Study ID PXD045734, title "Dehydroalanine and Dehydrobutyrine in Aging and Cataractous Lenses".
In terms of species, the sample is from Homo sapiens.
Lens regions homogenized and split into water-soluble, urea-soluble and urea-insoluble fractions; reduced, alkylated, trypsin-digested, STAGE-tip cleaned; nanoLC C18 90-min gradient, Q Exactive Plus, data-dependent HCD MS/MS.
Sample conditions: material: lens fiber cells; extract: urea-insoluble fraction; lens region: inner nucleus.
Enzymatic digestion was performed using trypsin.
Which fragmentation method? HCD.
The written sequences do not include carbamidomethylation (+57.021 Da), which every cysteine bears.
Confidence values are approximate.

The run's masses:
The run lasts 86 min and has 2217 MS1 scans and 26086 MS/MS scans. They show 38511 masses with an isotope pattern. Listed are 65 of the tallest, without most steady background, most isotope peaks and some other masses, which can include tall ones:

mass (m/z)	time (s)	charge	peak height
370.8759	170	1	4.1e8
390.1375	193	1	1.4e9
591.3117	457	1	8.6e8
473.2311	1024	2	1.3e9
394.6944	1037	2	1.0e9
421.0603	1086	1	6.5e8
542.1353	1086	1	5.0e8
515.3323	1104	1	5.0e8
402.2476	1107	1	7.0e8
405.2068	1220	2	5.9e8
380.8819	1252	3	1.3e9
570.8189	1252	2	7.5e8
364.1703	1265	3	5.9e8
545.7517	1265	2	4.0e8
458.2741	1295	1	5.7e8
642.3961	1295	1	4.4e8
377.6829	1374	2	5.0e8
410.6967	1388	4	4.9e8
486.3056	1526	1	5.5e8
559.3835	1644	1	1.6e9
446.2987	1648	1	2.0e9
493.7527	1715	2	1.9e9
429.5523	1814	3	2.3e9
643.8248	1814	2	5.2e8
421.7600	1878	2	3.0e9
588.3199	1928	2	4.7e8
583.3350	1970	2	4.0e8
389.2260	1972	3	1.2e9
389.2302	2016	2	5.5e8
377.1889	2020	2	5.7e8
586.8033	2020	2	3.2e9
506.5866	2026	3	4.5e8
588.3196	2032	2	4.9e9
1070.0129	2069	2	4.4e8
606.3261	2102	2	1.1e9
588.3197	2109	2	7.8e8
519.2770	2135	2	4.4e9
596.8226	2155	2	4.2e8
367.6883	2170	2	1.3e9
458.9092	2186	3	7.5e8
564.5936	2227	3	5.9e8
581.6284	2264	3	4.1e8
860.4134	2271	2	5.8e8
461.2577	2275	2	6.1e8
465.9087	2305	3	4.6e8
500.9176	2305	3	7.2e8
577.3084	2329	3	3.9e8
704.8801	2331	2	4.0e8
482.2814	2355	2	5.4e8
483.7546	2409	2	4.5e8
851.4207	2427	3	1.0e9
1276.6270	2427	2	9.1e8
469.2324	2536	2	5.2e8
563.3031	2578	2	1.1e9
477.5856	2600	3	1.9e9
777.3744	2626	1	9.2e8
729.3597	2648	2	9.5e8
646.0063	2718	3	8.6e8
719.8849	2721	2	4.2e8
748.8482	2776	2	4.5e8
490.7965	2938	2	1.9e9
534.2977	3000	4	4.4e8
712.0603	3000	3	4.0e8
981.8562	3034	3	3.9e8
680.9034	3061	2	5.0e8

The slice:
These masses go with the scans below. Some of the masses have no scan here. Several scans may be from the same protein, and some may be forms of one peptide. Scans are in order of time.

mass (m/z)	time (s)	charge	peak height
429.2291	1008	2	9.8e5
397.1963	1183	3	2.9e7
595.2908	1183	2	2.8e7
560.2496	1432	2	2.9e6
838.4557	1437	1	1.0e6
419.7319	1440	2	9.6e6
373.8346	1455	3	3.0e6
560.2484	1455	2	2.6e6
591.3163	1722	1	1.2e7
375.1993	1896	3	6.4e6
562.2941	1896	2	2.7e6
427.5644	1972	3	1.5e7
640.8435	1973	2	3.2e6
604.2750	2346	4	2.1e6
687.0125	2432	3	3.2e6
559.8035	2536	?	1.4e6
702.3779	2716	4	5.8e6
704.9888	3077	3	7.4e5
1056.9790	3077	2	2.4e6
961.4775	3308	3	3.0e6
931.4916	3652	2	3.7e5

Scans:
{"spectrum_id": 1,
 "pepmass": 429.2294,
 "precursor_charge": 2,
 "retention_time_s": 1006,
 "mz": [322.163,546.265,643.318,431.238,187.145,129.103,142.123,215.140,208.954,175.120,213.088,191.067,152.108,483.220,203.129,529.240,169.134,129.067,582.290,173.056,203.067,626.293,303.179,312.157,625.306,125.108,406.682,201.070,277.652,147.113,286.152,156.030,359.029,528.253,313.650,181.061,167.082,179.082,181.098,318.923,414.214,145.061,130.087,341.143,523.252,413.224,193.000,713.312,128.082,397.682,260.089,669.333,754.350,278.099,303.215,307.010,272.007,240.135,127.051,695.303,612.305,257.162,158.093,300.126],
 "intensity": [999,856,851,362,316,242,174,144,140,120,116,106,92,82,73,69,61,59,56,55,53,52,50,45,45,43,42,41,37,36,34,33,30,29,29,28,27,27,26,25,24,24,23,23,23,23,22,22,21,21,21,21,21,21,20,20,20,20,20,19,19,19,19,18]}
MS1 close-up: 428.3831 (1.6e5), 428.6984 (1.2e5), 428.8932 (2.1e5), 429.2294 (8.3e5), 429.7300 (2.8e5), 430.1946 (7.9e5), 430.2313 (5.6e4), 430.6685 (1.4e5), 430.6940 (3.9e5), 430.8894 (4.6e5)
Fragment annotation:
- 158.093: y1-NH3
- 175.120: y1
- 187.145: a2
- 213.088: internal-PN(deam)
- 215.140: b2
- 286.152: y2-NH3
- 303.179: y2
- 313.650: y5-NH3^2
- 322.163: y5^2
- 413.224: y3-H2O
- 414.214: y3-NH3
- 431.238: y3
- 528.253: y4-H2O
- 529.240: y4-NH3
- 546.265: y4
- 626.293: y5-NH3
- 643.318: y5
Peptide: LTPN(deam)QQR (prob. 99%)
Protein: Neural cell adhesion molecule 1 (NCAM1, P13591)

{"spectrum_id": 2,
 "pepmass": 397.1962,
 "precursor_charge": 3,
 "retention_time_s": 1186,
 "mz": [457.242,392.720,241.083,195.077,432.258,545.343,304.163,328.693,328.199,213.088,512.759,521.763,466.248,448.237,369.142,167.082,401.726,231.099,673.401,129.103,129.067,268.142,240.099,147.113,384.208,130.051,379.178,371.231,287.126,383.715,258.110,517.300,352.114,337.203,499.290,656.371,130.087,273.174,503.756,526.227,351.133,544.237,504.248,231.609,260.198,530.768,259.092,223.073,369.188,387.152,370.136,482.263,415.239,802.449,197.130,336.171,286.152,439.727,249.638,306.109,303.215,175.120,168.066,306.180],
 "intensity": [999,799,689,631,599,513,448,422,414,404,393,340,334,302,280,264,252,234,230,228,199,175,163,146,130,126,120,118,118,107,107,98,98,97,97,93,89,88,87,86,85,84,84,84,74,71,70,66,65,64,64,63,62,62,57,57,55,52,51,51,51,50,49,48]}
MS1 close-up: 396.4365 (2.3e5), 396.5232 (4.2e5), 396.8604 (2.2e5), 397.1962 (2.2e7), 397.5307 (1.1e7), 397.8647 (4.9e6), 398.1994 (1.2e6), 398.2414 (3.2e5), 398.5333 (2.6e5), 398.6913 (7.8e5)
Fragment annotation:
- 129.103: y1-H2O
- 130.087: y1-NH3
- 147.113: y1
- 260.198: y2
- 268.142: b2-H2O
- 286.152: b2
- 371.231: y3-NH3
- 499.290: y4-H2O
- 517.300: y4
- 521.763: y8-H2O^2
- 526.227: b4-H2O
- 530.768: y8^2
- 544.237: b4
Peptide: EREEEEQLK (prob. 90%)
Protein: Gap junction alpha-3 protein (GJA3, Q9Y6H8)

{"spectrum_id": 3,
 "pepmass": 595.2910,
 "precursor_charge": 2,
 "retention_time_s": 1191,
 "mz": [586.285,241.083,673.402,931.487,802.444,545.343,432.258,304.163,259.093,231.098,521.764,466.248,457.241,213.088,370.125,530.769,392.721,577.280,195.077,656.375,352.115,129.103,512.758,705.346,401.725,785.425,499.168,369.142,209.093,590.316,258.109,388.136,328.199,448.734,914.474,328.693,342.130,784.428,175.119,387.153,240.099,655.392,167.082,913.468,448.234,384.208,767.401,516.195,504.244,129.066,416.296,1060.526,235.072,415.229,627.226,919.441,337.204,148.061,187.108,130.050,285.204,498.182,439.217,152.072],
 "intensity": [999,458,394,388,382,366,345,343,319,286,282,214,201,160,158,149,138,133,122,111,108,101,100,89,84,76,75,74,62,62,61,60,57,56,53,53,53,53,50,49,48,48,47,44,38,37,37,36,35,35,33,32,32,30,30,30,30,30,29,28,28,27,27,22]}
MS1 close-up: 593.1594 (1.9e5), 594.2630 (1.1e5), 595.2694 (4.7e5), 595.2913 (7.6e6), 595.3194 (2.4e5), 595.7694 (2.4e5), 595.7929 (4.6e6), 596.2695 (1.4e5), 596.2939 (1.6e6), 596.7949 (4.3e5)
Fragment annotation:
- 175.119: y1
- 231.098: a2
- 241.083: b2-H2O
- 259.093: b2
- 328.693: y4-NH3^2
- 337.204: y4^2
- 370.125: b3-H2O
- 388.136: b3
- 392.721: y5-H2O^2
- 401.725: y5^2
- 457.241: y6-H2O^2
- 466.248: y6^2
- 499.168: b4-H2O
- 521.764: y7-H2O^2
- 530.769: y7^2
- 586.285: prec-H2O^2
- 655.392: y4-H2O
- 656.375: y4-NH3
- 673.402: y4
- 784.428: y5-H2O
- 785.425: y5-NH3
- 802.444: y5
- 931.487: y6
- 1060.526: y7
Peptide: EEEERWRR (prob. 98%)
Protein: Formin-binding protein 4 (FNBP4, Q8N3X1)

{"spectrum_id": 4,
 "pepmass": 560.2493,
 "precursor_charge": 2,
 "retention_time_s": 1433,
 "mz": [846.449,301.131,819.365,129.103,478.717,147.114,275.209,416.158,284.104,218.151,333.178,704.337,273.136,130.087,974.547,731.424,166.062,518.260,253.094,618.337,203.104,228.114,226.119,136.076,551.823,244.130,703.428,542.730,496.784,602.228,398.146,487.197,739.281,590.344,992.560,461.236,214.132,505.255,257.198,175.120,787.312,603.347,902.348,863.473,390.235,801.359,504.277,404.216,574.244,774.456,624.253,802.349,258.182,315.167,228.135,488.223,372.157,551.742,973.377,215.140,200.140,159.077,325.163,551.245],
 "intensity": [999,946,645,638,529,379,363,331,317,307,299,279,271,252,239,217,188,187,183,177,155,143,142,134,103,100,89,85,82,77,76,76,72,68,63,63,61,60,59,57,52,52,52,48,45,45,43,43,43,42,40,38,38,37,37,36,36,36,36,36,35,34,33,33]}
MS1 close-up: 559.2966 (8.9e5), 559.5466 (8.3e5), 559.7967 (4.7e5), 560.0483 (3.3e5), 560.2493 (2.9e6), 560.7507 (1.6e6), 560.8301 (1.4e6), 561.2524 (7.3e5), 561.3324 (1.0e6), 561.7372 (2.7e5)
Fragment annotation:
- 129.103: y1-H2O
- 130.087: y1-NH3
- 136.076: immonium Y
- 147.114: y1
- 200.140: y2-H2O
- 218.151: y2
- 253.094: internal-HD
- 273.136: a2
- 301.131: b2
- 315.167: y3-H2O
- 333.178: y3
- 398.146: b3-H2O
- 404.216: y4
- 416.158: b3
- 461.236: y5
- 478.717: y9^2
- 487.197: b9^2
- 518.260: y6
- 551.245: prec-H2O^2
- 704.337: y7
- 787.312: b7
- 801.359: y8-H2O
- 819.365: y8
- 902.348: b8
- 973.377: b9
Peptide: YHDWGGADAK (prob. 99%)
Protein: Gamma-crystallin A (CRYGA, P11844)
Likely co-fragmented peptide: GRQYLLDKK [z=2] - b2 214.132, y2 275.209, y3 390.235, b4 505.255, b5 618.337, b6 731.424, b7 846.449, b8 974.547

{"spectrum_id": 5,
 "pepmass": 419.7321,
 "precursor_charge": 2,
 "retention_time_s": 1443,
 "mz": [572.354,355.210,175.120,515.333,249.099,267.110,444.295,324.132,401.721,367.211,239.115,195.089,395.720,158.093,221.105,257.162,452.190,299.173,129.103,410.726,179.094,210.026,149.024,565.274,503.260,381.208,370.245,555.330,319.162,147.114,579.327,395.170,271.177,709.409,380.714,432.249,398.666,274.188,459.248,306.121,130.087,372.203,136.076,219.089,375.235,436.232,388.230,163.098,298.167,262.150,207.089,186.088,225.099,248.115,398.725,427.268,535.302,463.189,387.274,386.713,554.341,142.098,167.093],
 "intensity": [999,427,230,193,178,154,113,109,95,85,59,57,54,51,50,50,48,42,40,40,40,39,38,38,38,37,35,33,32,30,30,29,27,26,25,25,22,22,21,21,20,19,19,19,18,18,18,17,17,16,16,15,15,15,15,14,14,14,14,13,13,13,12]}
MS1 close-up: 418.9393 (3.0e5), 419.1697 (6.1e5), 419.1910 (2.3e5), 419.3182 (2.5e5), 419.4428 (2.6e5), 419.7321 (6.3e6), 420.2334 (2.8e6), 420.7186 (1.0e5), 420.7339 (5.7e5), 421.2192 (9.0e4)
Fragment annotation:
- 158.093: y1-NH3
- 167.093: internal-HG-CO
- 175.120: y1
- 186.088: internal-GAG
- 195.089: internal-HG
- 239.115: a2
- 249.099: b2-H2O
- 257.162: y2-NH3
- 267.110: b2
- 274.188: y2
- 299.173: internal-GAGL
- 306.121: b3-H2O
- 324.132: b3
- 355.210: y7^2
- 370.245: y3-NH3
- 387.274: y3
- 395.170: b4
- 410.726: prec-H2O^2
- 427.268: y4-NH3
- 444.295: y4
- 452.190: b5
- 515.333: y5
- 555.330: y6-NH3
- 565.274: b6
- 572.354: y6
- 709.409: y7
Peptide: (ac)-SHGAGLVR (prob. 99%)
Protein: CKLF-like MARVEL transmembrane domain-containing protein 7 (CMTM7, Q96FZ5)

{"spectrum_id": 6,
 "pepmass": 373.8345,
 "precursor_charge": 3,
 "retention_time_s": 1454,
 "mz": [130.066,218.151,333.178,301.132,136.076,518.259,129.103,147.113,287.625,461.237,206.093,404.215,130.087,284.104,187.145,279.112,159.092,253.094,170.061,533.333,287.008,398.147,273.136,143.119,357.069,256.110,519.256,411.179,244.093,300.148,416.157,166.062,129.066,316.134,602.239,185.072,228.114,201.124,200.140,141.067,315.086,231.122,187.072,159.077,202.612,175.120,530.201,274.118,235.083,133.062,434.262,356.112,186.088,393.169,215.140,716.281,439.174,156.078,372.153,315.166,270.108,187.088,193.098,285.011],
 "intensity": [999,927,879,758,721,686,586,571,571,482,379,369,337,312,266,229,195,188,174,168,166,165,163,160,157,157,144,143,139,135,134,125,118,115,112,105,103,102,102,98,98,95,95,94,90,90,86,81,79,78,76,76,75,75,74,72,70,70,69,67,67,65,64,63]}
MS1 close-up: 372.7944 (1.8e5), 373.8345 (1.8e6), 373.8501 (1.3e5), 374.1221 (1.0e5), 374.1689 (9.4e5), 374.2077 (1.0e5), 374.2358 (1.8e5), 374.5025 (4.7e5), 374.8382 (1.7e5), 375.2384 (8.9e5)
Same neutral mass as scan 4, at another charge and at about the same time. The peaks in common include scan 4's b2, b3, y1, y2, y3, y4, y5 and y6.
Fragment annotation:
- 129.066: internal-GA
- 129.103: y1-H2O
- 130.087: y1-NH3
- 136.076: immonium Y
- 147.113: y1
- 159.077: internal-AD-CO
- 159.092: immonium W
- 186.088: internal-GGA
- 187.072: internal-AD
- 200.140: y2-H2O
- 201.124: y2-NH3
- 202.612: y4^2
- 218.151: y2
- 231.122: y5^2
- 244.093: internal-GAD
- 253.094: internal-HD
- 273.136: a2
- 301.132: b2
- 315.166: y3-H2O
- 333.178: y3
- 398.147: b3-H2O
- 404.215: y4
- 416.157: b3
- 439.174: internal-HDW
- 461.237: y5
- 518.259: y6
- 602.239: b4
- 716.281: b6
Peptide: YHDWGGADAK (prob. 99%)
Protein: Gamma-crystallin A (CRYGA, P11844)

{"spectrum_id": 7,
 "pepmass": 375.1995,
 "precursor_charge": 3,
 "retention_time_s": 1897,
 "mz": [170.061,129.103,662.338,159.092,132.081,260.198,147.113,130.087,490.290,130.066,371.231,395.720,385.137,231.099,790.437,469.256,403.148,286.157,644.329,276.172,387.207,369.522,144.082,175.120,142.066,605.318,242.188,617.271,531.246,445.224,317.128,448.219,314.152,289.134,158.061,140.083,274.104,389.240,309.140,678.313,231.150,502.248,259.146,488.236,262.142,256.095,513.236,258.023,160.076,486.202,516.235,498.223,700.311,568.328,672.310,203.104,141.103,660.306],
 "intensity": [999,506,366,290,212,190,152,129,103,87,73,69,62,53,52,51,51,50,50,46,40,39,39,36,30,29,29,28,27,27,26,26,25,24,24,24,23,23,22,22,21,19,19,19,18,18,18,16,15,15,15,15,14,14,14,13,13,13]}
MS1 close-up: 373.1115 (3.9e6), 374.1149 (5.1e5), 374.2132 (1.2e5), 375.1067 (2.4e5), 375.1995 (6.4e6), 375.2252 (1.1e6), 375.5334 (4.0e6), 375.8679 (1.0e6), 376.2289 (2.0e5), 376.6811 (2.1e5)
Fragment annotation:
- 129.103: y1-H2O
- 130.087: y1-NH3
- 147.113: y1
- 159.092: immonium W
- 242.188: y2-H2O
- 256.095: internal-GN(deam)T-H2O
- 260.198: y2
- 274.104: internal-GN(deam)T
- 309.140: b5-NH3^2
- 369.522: prec-NH3^3
- 371.231: y3-H2O
- 387.207: y7-NH3^2
- 389.240: y3
- 395.720: y7^2
- 403.148: internal-GN(deam)TE
- 445.224: b3-NH3
- 448.219: internal-FKGN(deam)
- 469.256: y8^2
- 490.290: y4
- 502.248: b4-NH3
- 605.318: y5
- 617.271: b5-NH3
- 644.329: y6-H2O
- 662.338: y6
- 790.437: y7
Peptide: WFKGN(deam)TELK (prob. 99%)
Protein: Cell adhesion molecule 1 (CADM1, Q9BY67)

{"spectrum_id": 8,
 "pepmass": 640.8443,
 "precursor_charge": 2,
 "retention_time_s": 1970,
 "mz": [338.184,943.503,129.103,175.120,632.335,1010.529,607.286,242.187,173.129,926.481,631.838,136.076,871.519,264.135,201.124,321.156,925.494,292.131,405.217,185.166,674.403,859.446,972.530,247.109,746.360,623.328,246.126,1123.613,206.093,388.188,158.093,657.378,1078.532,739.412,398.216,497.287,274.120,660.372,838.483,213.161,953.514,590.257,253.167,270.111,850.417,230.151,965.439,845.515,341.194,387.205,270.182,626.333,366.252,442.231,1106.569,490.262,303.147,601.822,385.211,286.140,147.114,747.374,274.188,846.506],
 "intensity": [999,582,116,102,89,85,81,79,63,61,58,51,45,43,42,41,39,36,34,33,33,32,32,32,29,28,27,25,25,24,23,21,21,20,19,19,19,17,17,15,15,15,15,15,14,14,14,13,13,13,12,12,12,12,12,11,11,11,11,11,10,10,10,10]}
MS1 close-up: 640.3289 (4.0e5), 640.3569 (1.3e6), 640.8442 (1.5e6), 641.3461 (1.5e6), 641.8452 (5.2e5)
Fragment annotation:
- 136.076: immonium Y
- 158.093: y1-NH3
- 175.120: y1
- 264.135: a2
- 270.111: internal-PGD
- 274.120: b2-H2O
- 292.131: b2
- 321.156: y2-NH3
- 338.184: y2
- 387.205: b3-H2O
- 388.188: b3-NH3
- 405.217: b3
- 590.257: y5-NH3
- 607.286: y5
- 631.838: prec-H2O^2
- 632.335: prec-NH3^2
- 657.378: b5-NH3
- 674.403: b5
- 746.360: y6-NH3
- 859.446: y7-NH3
- 925.494: b8-H2O
- 926.481: b8-NH3
- 943.503: b8
- 972.530: y8-NH3
- 1106.569: b9
Peptide: QYLLRPGDYR (prob. 99%)
Protein: Gamma-crystallin A (CRYGA, P11844)

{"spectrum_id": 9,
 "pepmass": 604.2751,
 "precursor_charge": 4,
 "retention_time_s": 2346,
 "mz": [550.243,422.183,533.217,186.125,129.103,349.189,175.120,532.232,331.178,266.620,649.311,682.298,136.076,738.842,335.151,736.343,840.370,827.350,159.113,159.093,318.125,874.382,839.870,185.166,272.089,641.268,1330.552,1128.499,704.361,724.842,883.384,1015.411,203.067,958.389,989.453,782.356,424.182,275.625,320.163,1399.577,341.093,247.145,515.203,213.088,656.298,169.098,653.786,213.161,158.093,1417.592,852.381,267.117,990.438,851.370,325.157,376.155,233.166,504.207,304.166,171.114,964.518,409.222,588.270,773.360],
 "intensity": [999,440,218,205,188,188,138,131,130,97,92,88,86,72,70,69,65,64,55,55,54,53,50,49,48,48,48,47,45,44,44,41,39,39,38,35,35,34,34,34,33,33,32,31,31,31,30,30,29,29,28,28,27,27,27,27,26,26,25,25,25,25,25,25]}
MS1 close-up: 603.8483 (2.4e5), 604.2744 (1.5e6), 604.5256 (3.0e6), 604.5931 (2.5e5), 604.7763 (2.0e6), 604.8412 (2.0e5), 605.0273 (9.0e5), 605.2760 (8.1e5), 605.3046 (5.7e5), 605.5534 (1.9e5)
Fragment annotation:
- 136.076: immonium Y
- 158.093: y1-NH3
- 159.093: immonium W
- 169.098: b2-NH3
- 171.114: internal-GL
- 175.120: y1
- 186.125: b2
- 203.067: internal-SD
- 213.088: internal-PD
- 266.620: y4-H2O^2
- 275.625: y4^2
- 318.125: y2-NH3
- 325.157: y5^2
- 331.178: b3-H2O
- 335.151: y2
- 349.189: b3
- 422.183: y3
- 504.207: internal-PDYQ
- 532.232: y4-H2O
- 533.217: y4-NH3
- 550.243: y4
- 588.270: b9^2
- 641.268: internal-PDYQH
- 649.311: y5
- 653.786: b10^2
- 682.298: b11^2
- 736.343: y6
- 738.842: b12^2
- 773.360: b13-H2O^2
- 782.356: b13^2
- 827.350: internal-PDYQHW
- 839.870: b14^2
- 840.370: b14^2 iso1
- 851.370: y7
- 852.381: y7 iso1
- 874.382: b15-H2O^2
- 883.384: b15^2
- 989.453: b8
Peptide: GKYPDYQHWMGLSDSVQSCR (prob. 99%)
Protein: Gamma-crystallin A (CRYGA, P11844)

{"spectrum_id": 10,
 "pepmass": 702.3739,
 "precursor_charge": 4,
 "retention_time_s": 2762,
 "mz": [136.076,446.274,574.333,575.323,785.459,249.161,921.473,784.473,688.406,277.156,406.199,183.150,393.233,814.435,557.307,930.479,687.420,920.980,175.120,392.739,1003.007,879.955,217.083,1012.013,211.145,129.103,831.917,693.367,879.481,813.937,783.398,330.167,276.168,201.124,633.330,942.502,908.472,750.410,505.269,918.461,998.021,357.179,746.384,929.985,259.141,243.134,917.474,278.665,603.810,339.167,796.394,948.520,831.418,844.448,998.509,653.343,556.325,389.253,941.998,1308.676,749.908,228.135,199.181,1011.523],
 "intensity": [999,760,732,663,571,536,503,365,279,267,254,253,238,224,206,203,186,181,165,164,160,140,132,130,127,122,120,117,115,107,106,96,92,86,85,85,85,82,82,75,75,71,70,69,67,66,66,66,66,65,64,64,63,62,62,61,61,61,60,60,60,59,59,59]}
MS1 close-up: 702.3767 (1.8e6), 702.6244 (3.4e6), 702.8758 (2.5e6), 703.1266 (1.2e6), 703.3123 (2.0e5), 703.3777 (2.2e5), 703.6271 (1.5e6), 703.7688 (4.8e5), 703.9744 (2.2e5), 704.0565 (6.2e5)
Fragment annotation:
- 136.076: immonium Y
- 175.120: y1
- 183.150: internal-PL-CO
- 211.145: internal-PL
- 228.135: internal-VQ
- 243.134: internal-LE
- 249.161: a2
- 259.141: b2-H2O
- 276.168: y2
- 277.156: b2
- 278.665: y5-H2O^2
- 339.167: internal-EVQ-H2O
- 357.179: internal-EVQ
- 389.253: y3
- 392.739: y7^2
- 406.199: b3
- 446.274: y4
- 505.269: b4
- 556.325: y5-H2O
- 557.307: y5-NH3
- 574.333: y5
- 633.330: b5
- 687.420: y6
- 693.367: b11^2
- 749.908: b12^2
- 750.410: b12^2 iso1
- 784.473: y7
- 796.394: b6
- 814.435: b13^2
- 844.448: b21^3
- 879.955: b14^2
- 921.473: b15-H2O^2
- 930.479: b15^2
- 941.998: y16^2
- 942.502: y16^2 iso1
- 1003.007: b16-H2O^2
- 1012.013: b16^2
- 1308.676: y11
Peptide: YLEVQYKPQVHIQ(deam)MTYPLQGLTR (prob. 95%)
Protein: Cell adhesion molecule 1 (CADM1, Q9BY67)

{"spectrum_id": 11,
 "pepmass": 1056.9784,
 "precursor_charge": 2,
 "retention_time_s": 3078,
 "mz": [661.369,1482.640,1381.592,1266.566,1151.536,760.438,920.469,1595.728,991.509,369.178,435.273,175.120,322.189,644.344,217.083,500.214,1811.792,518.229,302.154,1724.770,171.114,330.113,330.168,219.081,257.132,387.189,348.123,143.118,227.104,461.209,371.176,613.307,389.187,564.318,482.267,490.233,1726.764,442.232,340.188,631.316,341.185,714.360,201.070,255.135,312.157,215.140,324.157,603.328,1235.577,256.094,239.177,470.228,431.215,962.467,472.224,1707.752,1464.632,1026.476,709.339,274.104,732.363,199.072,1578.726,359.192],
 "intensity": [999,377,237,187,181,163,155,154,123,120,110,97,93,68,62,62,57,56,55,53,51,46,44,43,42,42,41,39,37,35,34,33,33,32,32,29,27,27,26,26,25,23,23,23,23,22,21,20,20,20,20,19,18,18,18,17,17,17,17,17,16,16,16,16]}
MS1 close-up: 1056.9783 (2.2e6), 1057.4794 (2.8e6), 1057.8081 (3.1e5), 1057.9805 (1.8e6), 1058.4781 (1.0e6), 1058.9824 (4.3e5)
Fragment annotation:
- 143.118: a2
- 171.114: b2
- 175.120: y1
- 199.072: internal-SE-H2O
- 201.070: internal-MS-H2O
- 215.140: internal-LT
- 217.083: internal-SE
- 219.081: internal-MS
- 227.104: internal-PE
- 302.154: b3
- 312.157: internal-SEL-H2O
- 322.189: y2
- 330.113: internal-MSE-H2O
- 330.168: internal-SEL
- 340.188: internal-PEL
- 348.123: internal-MSE
- 371.176: b4-H2O
- 389.187: b4
- 431.215: internal-SELT
- 435.273: y3
- 461.209: internal-LMSE
- 490.233: a5
- 500.214: b5-H2O
- 518.229: b5
- 564.318: y4
- 613.307: b6-H2O
- 631.316: b6
- 644.344: y5-NH3
- 661.369: y5
- 732.363: b7
- 760.438: y6
- 920.469: y7
- 991.509: y8
- 1151.536: y9
- 1266.566: y10
- 1381.592: y11
- 1464.632: y12-H2O
- 1482.640: y12
- 1595.728: y13
- 1707.752: y14-NH3
- 1724.770: y14
- 1811.792: y15
Peptide: GLMSELTDDCACVPELFR (prob. 99%)
Protein: Gamma-crystallin A (CRYGA, P11844)

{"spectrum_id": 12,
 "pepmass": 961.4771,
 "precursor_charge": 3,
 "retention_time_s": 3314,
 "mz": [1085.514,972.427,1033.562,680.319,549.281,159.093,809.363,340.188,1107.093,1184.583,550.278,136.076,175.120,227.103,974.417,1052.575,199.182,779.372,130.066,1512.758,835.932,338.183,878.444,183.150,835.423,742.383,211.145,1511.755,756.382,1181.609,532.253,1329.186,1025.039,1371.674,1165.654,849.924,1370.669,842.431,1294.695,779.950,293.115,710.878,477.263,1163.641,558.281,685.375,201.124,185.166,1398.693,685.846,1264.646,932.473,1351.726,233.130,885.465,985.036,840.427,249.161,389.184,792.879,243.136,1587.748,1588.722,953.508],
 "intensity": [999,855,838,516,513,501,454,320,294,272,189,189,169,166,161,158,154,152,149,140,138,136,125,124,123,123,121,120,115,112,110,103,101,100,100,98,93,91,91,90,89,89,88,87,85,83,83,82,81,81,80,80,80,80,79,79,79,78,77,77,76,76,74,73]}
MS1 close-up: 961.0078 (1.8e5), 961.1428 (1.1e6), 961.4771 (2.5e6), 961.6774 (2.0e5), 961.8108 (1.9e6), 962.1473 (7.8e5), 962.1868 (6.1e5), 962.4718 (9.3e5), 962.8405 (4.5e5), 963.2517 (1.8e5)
Fragment annotation:
- 136.076: immonium Y
- 159.093: immonium W
- 175.120: y1
- 183.150: a2
- 201.124: internal-SL
- 211.145: b2
- 227.103: internal-PE
- 243.136: internal-EI
- 293.115: internal-YE
- 338.183: y2
- 340.188: b3
- 477.263: b8^2
- 532.253: y4-NH3
- 549.281: y4
- 680.319: y5
- 756.382: b13^2
- 809.363: y6
- 840.427: b14-H2O^2
- 953.508: b8
- 972.427: y7
- 1052.575: b9
- 1085.514: y8
- 1165.654: b10
- 1184.583: y9
- 1294.695: b11
- 1351.726: b12
- 1370.669: y10
- 1371.674: y10 iso1
- 1511.755: b13
- 1512.758: b13 iso1
Peptide: LPEIYSLHVLEGCWVLYEMPNYR picked at isotope +1 (prob. 99%)
Protein: Gamma-crystallin A (CRYGA, P11844)

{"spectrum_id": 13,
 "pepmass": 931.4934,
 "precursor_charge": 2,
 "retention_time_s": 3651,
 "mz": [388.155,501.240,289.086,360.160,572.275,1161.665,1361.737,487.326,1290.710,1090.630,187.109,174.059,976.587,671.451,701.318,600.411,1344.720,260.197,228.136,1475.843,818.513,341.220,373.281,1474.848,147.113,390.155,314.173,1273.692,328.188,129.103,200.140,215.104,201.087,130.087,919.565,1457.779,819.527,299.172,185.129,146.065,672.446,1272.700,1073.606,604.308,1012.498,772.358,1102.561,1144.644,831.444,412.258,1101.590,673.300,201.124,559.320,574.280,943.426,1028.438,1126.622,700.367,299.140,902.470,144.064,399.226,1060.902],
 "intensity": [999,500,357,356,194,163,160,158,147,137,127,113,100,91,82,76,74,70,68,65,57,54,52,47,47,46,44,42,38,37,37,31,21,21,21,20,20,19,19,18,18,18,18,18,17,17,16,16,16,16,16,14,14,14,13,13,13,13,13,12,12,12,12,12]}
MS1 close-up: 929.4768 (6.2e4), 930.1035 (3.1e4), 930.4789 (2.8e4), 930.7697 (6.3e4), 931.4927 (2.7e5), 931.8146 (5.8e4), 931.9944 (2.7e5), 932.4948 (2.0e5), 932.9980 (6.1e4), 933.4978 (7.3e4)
Fragment annotation:
- 129.103: y1-H2O
- 130.087: y1-NH3
- 146.065: a1
- 147.113: y1
- 174.059: b1
- 185.129: internal-LA
- 187.109: internal-DV-CO
- 200.140: internal-LN-CO
- 201.087: internal-AE
- 215.104: internal-DV
- 228.136: internal-LN
- 260.197: y2
- 289.086: b2
- 299.172: internal-ALN
- 314.173: internal-LAE
- 328.188: internal-DVL
- 341.220: internal-LNL
- 360.160: a3
- 373.281: y3
- 388.155: b3
- 399.226: internal-DVLA
- 412.258: internal-ALNL
- 487.326: y4
- 501.240: b4
- 572.275: b5
- 600.411: y5
- 671.451: y6
- 701.318: b6
- 772.358: b7
- 818.513: y7
- 919.565: y8
- 943.426: b9
- 976.587: y9
- 1073.606: y10-NH3
- 1090.630: y10
- 1144.644: y11-NH3
- 1161.665: y11
- 1272.700: y12-H2O
- 1273.692: y12-NH3
- 1290.710: y12
- 1344.720: y13-NH3
- 1361.737: y13
Peptide: (ac)-MDVLAEANGTFALNLLK (prob. 99%)
Protein: Serpin B6 (SERPINB6, P35237)

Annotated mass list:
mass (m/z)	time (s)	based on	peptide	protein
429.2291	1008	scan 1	LTPN(deam)QQR	NCAM1
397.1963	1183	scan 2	EREEEEQLK	GJA3
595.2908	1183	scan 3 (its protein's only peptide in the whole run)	EEEERWRR	FNBP4 (rests on one peptide)
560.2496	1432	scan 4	YHDWGGADAK	CRYGA
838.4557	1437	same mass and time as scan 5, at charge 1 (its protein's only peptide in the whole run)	(ac)-SHGAGLVR	CMTM7 (rests on one peptide)
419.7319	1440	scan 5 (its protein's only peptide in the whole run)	(ac)-SHGAGLVR	CMTM7 (rests on one peptide)
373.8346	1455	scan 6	YHDWGGADAK	CRYGA
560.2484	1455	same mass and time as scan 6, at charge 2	YHDWGGADAK	CRYGA
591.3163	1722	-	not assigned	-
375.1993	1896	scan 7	WFKGN(deam)TELK	CADM1
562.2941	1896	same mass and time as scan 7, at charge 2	WFKGN(deam)TELK	CADM1
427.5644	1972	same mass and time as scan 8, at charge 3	QYLLRPGDYR	CRYGA
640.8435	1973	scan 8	QYLLRPGDYR	CRYGA
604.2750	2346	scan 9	GKYPDYQHWMGLSDSVQSCR	CRYGA
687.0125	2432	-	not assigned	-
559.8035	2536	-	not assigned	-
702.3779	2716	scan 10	YLEVQYKPQVHIQ(deam)MTYPLQGLTR	CADM1
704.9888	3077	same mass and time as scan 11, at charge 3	GLMSELTDDCACVPELFR	CRYGA
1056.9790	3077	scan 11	GLMSELTDDCACVPELFR	CRYGA
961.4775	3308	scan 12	LPEIYSLHVLEGCWVLYEMPNYR picked at isotope +1	CRYGA
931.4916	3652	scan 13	(ac)-MDVLAEANGTFALNLLK	SERPINB6

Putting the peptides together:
- Scans 4, 6, 8, 9, 11 and 12: 5 peptides of Gamma-crystallin A (CRYGA, P11844). These scans cover residues 61-80, 100-140, 143-152 and 154-163 of its 174 residues.
- Scans 7 and 10: 2 peptides of Cell adhesion molecule 1 (CADM1, Q9BY67). These scans cover residues 179-187 and 236-258 of its 442 residues.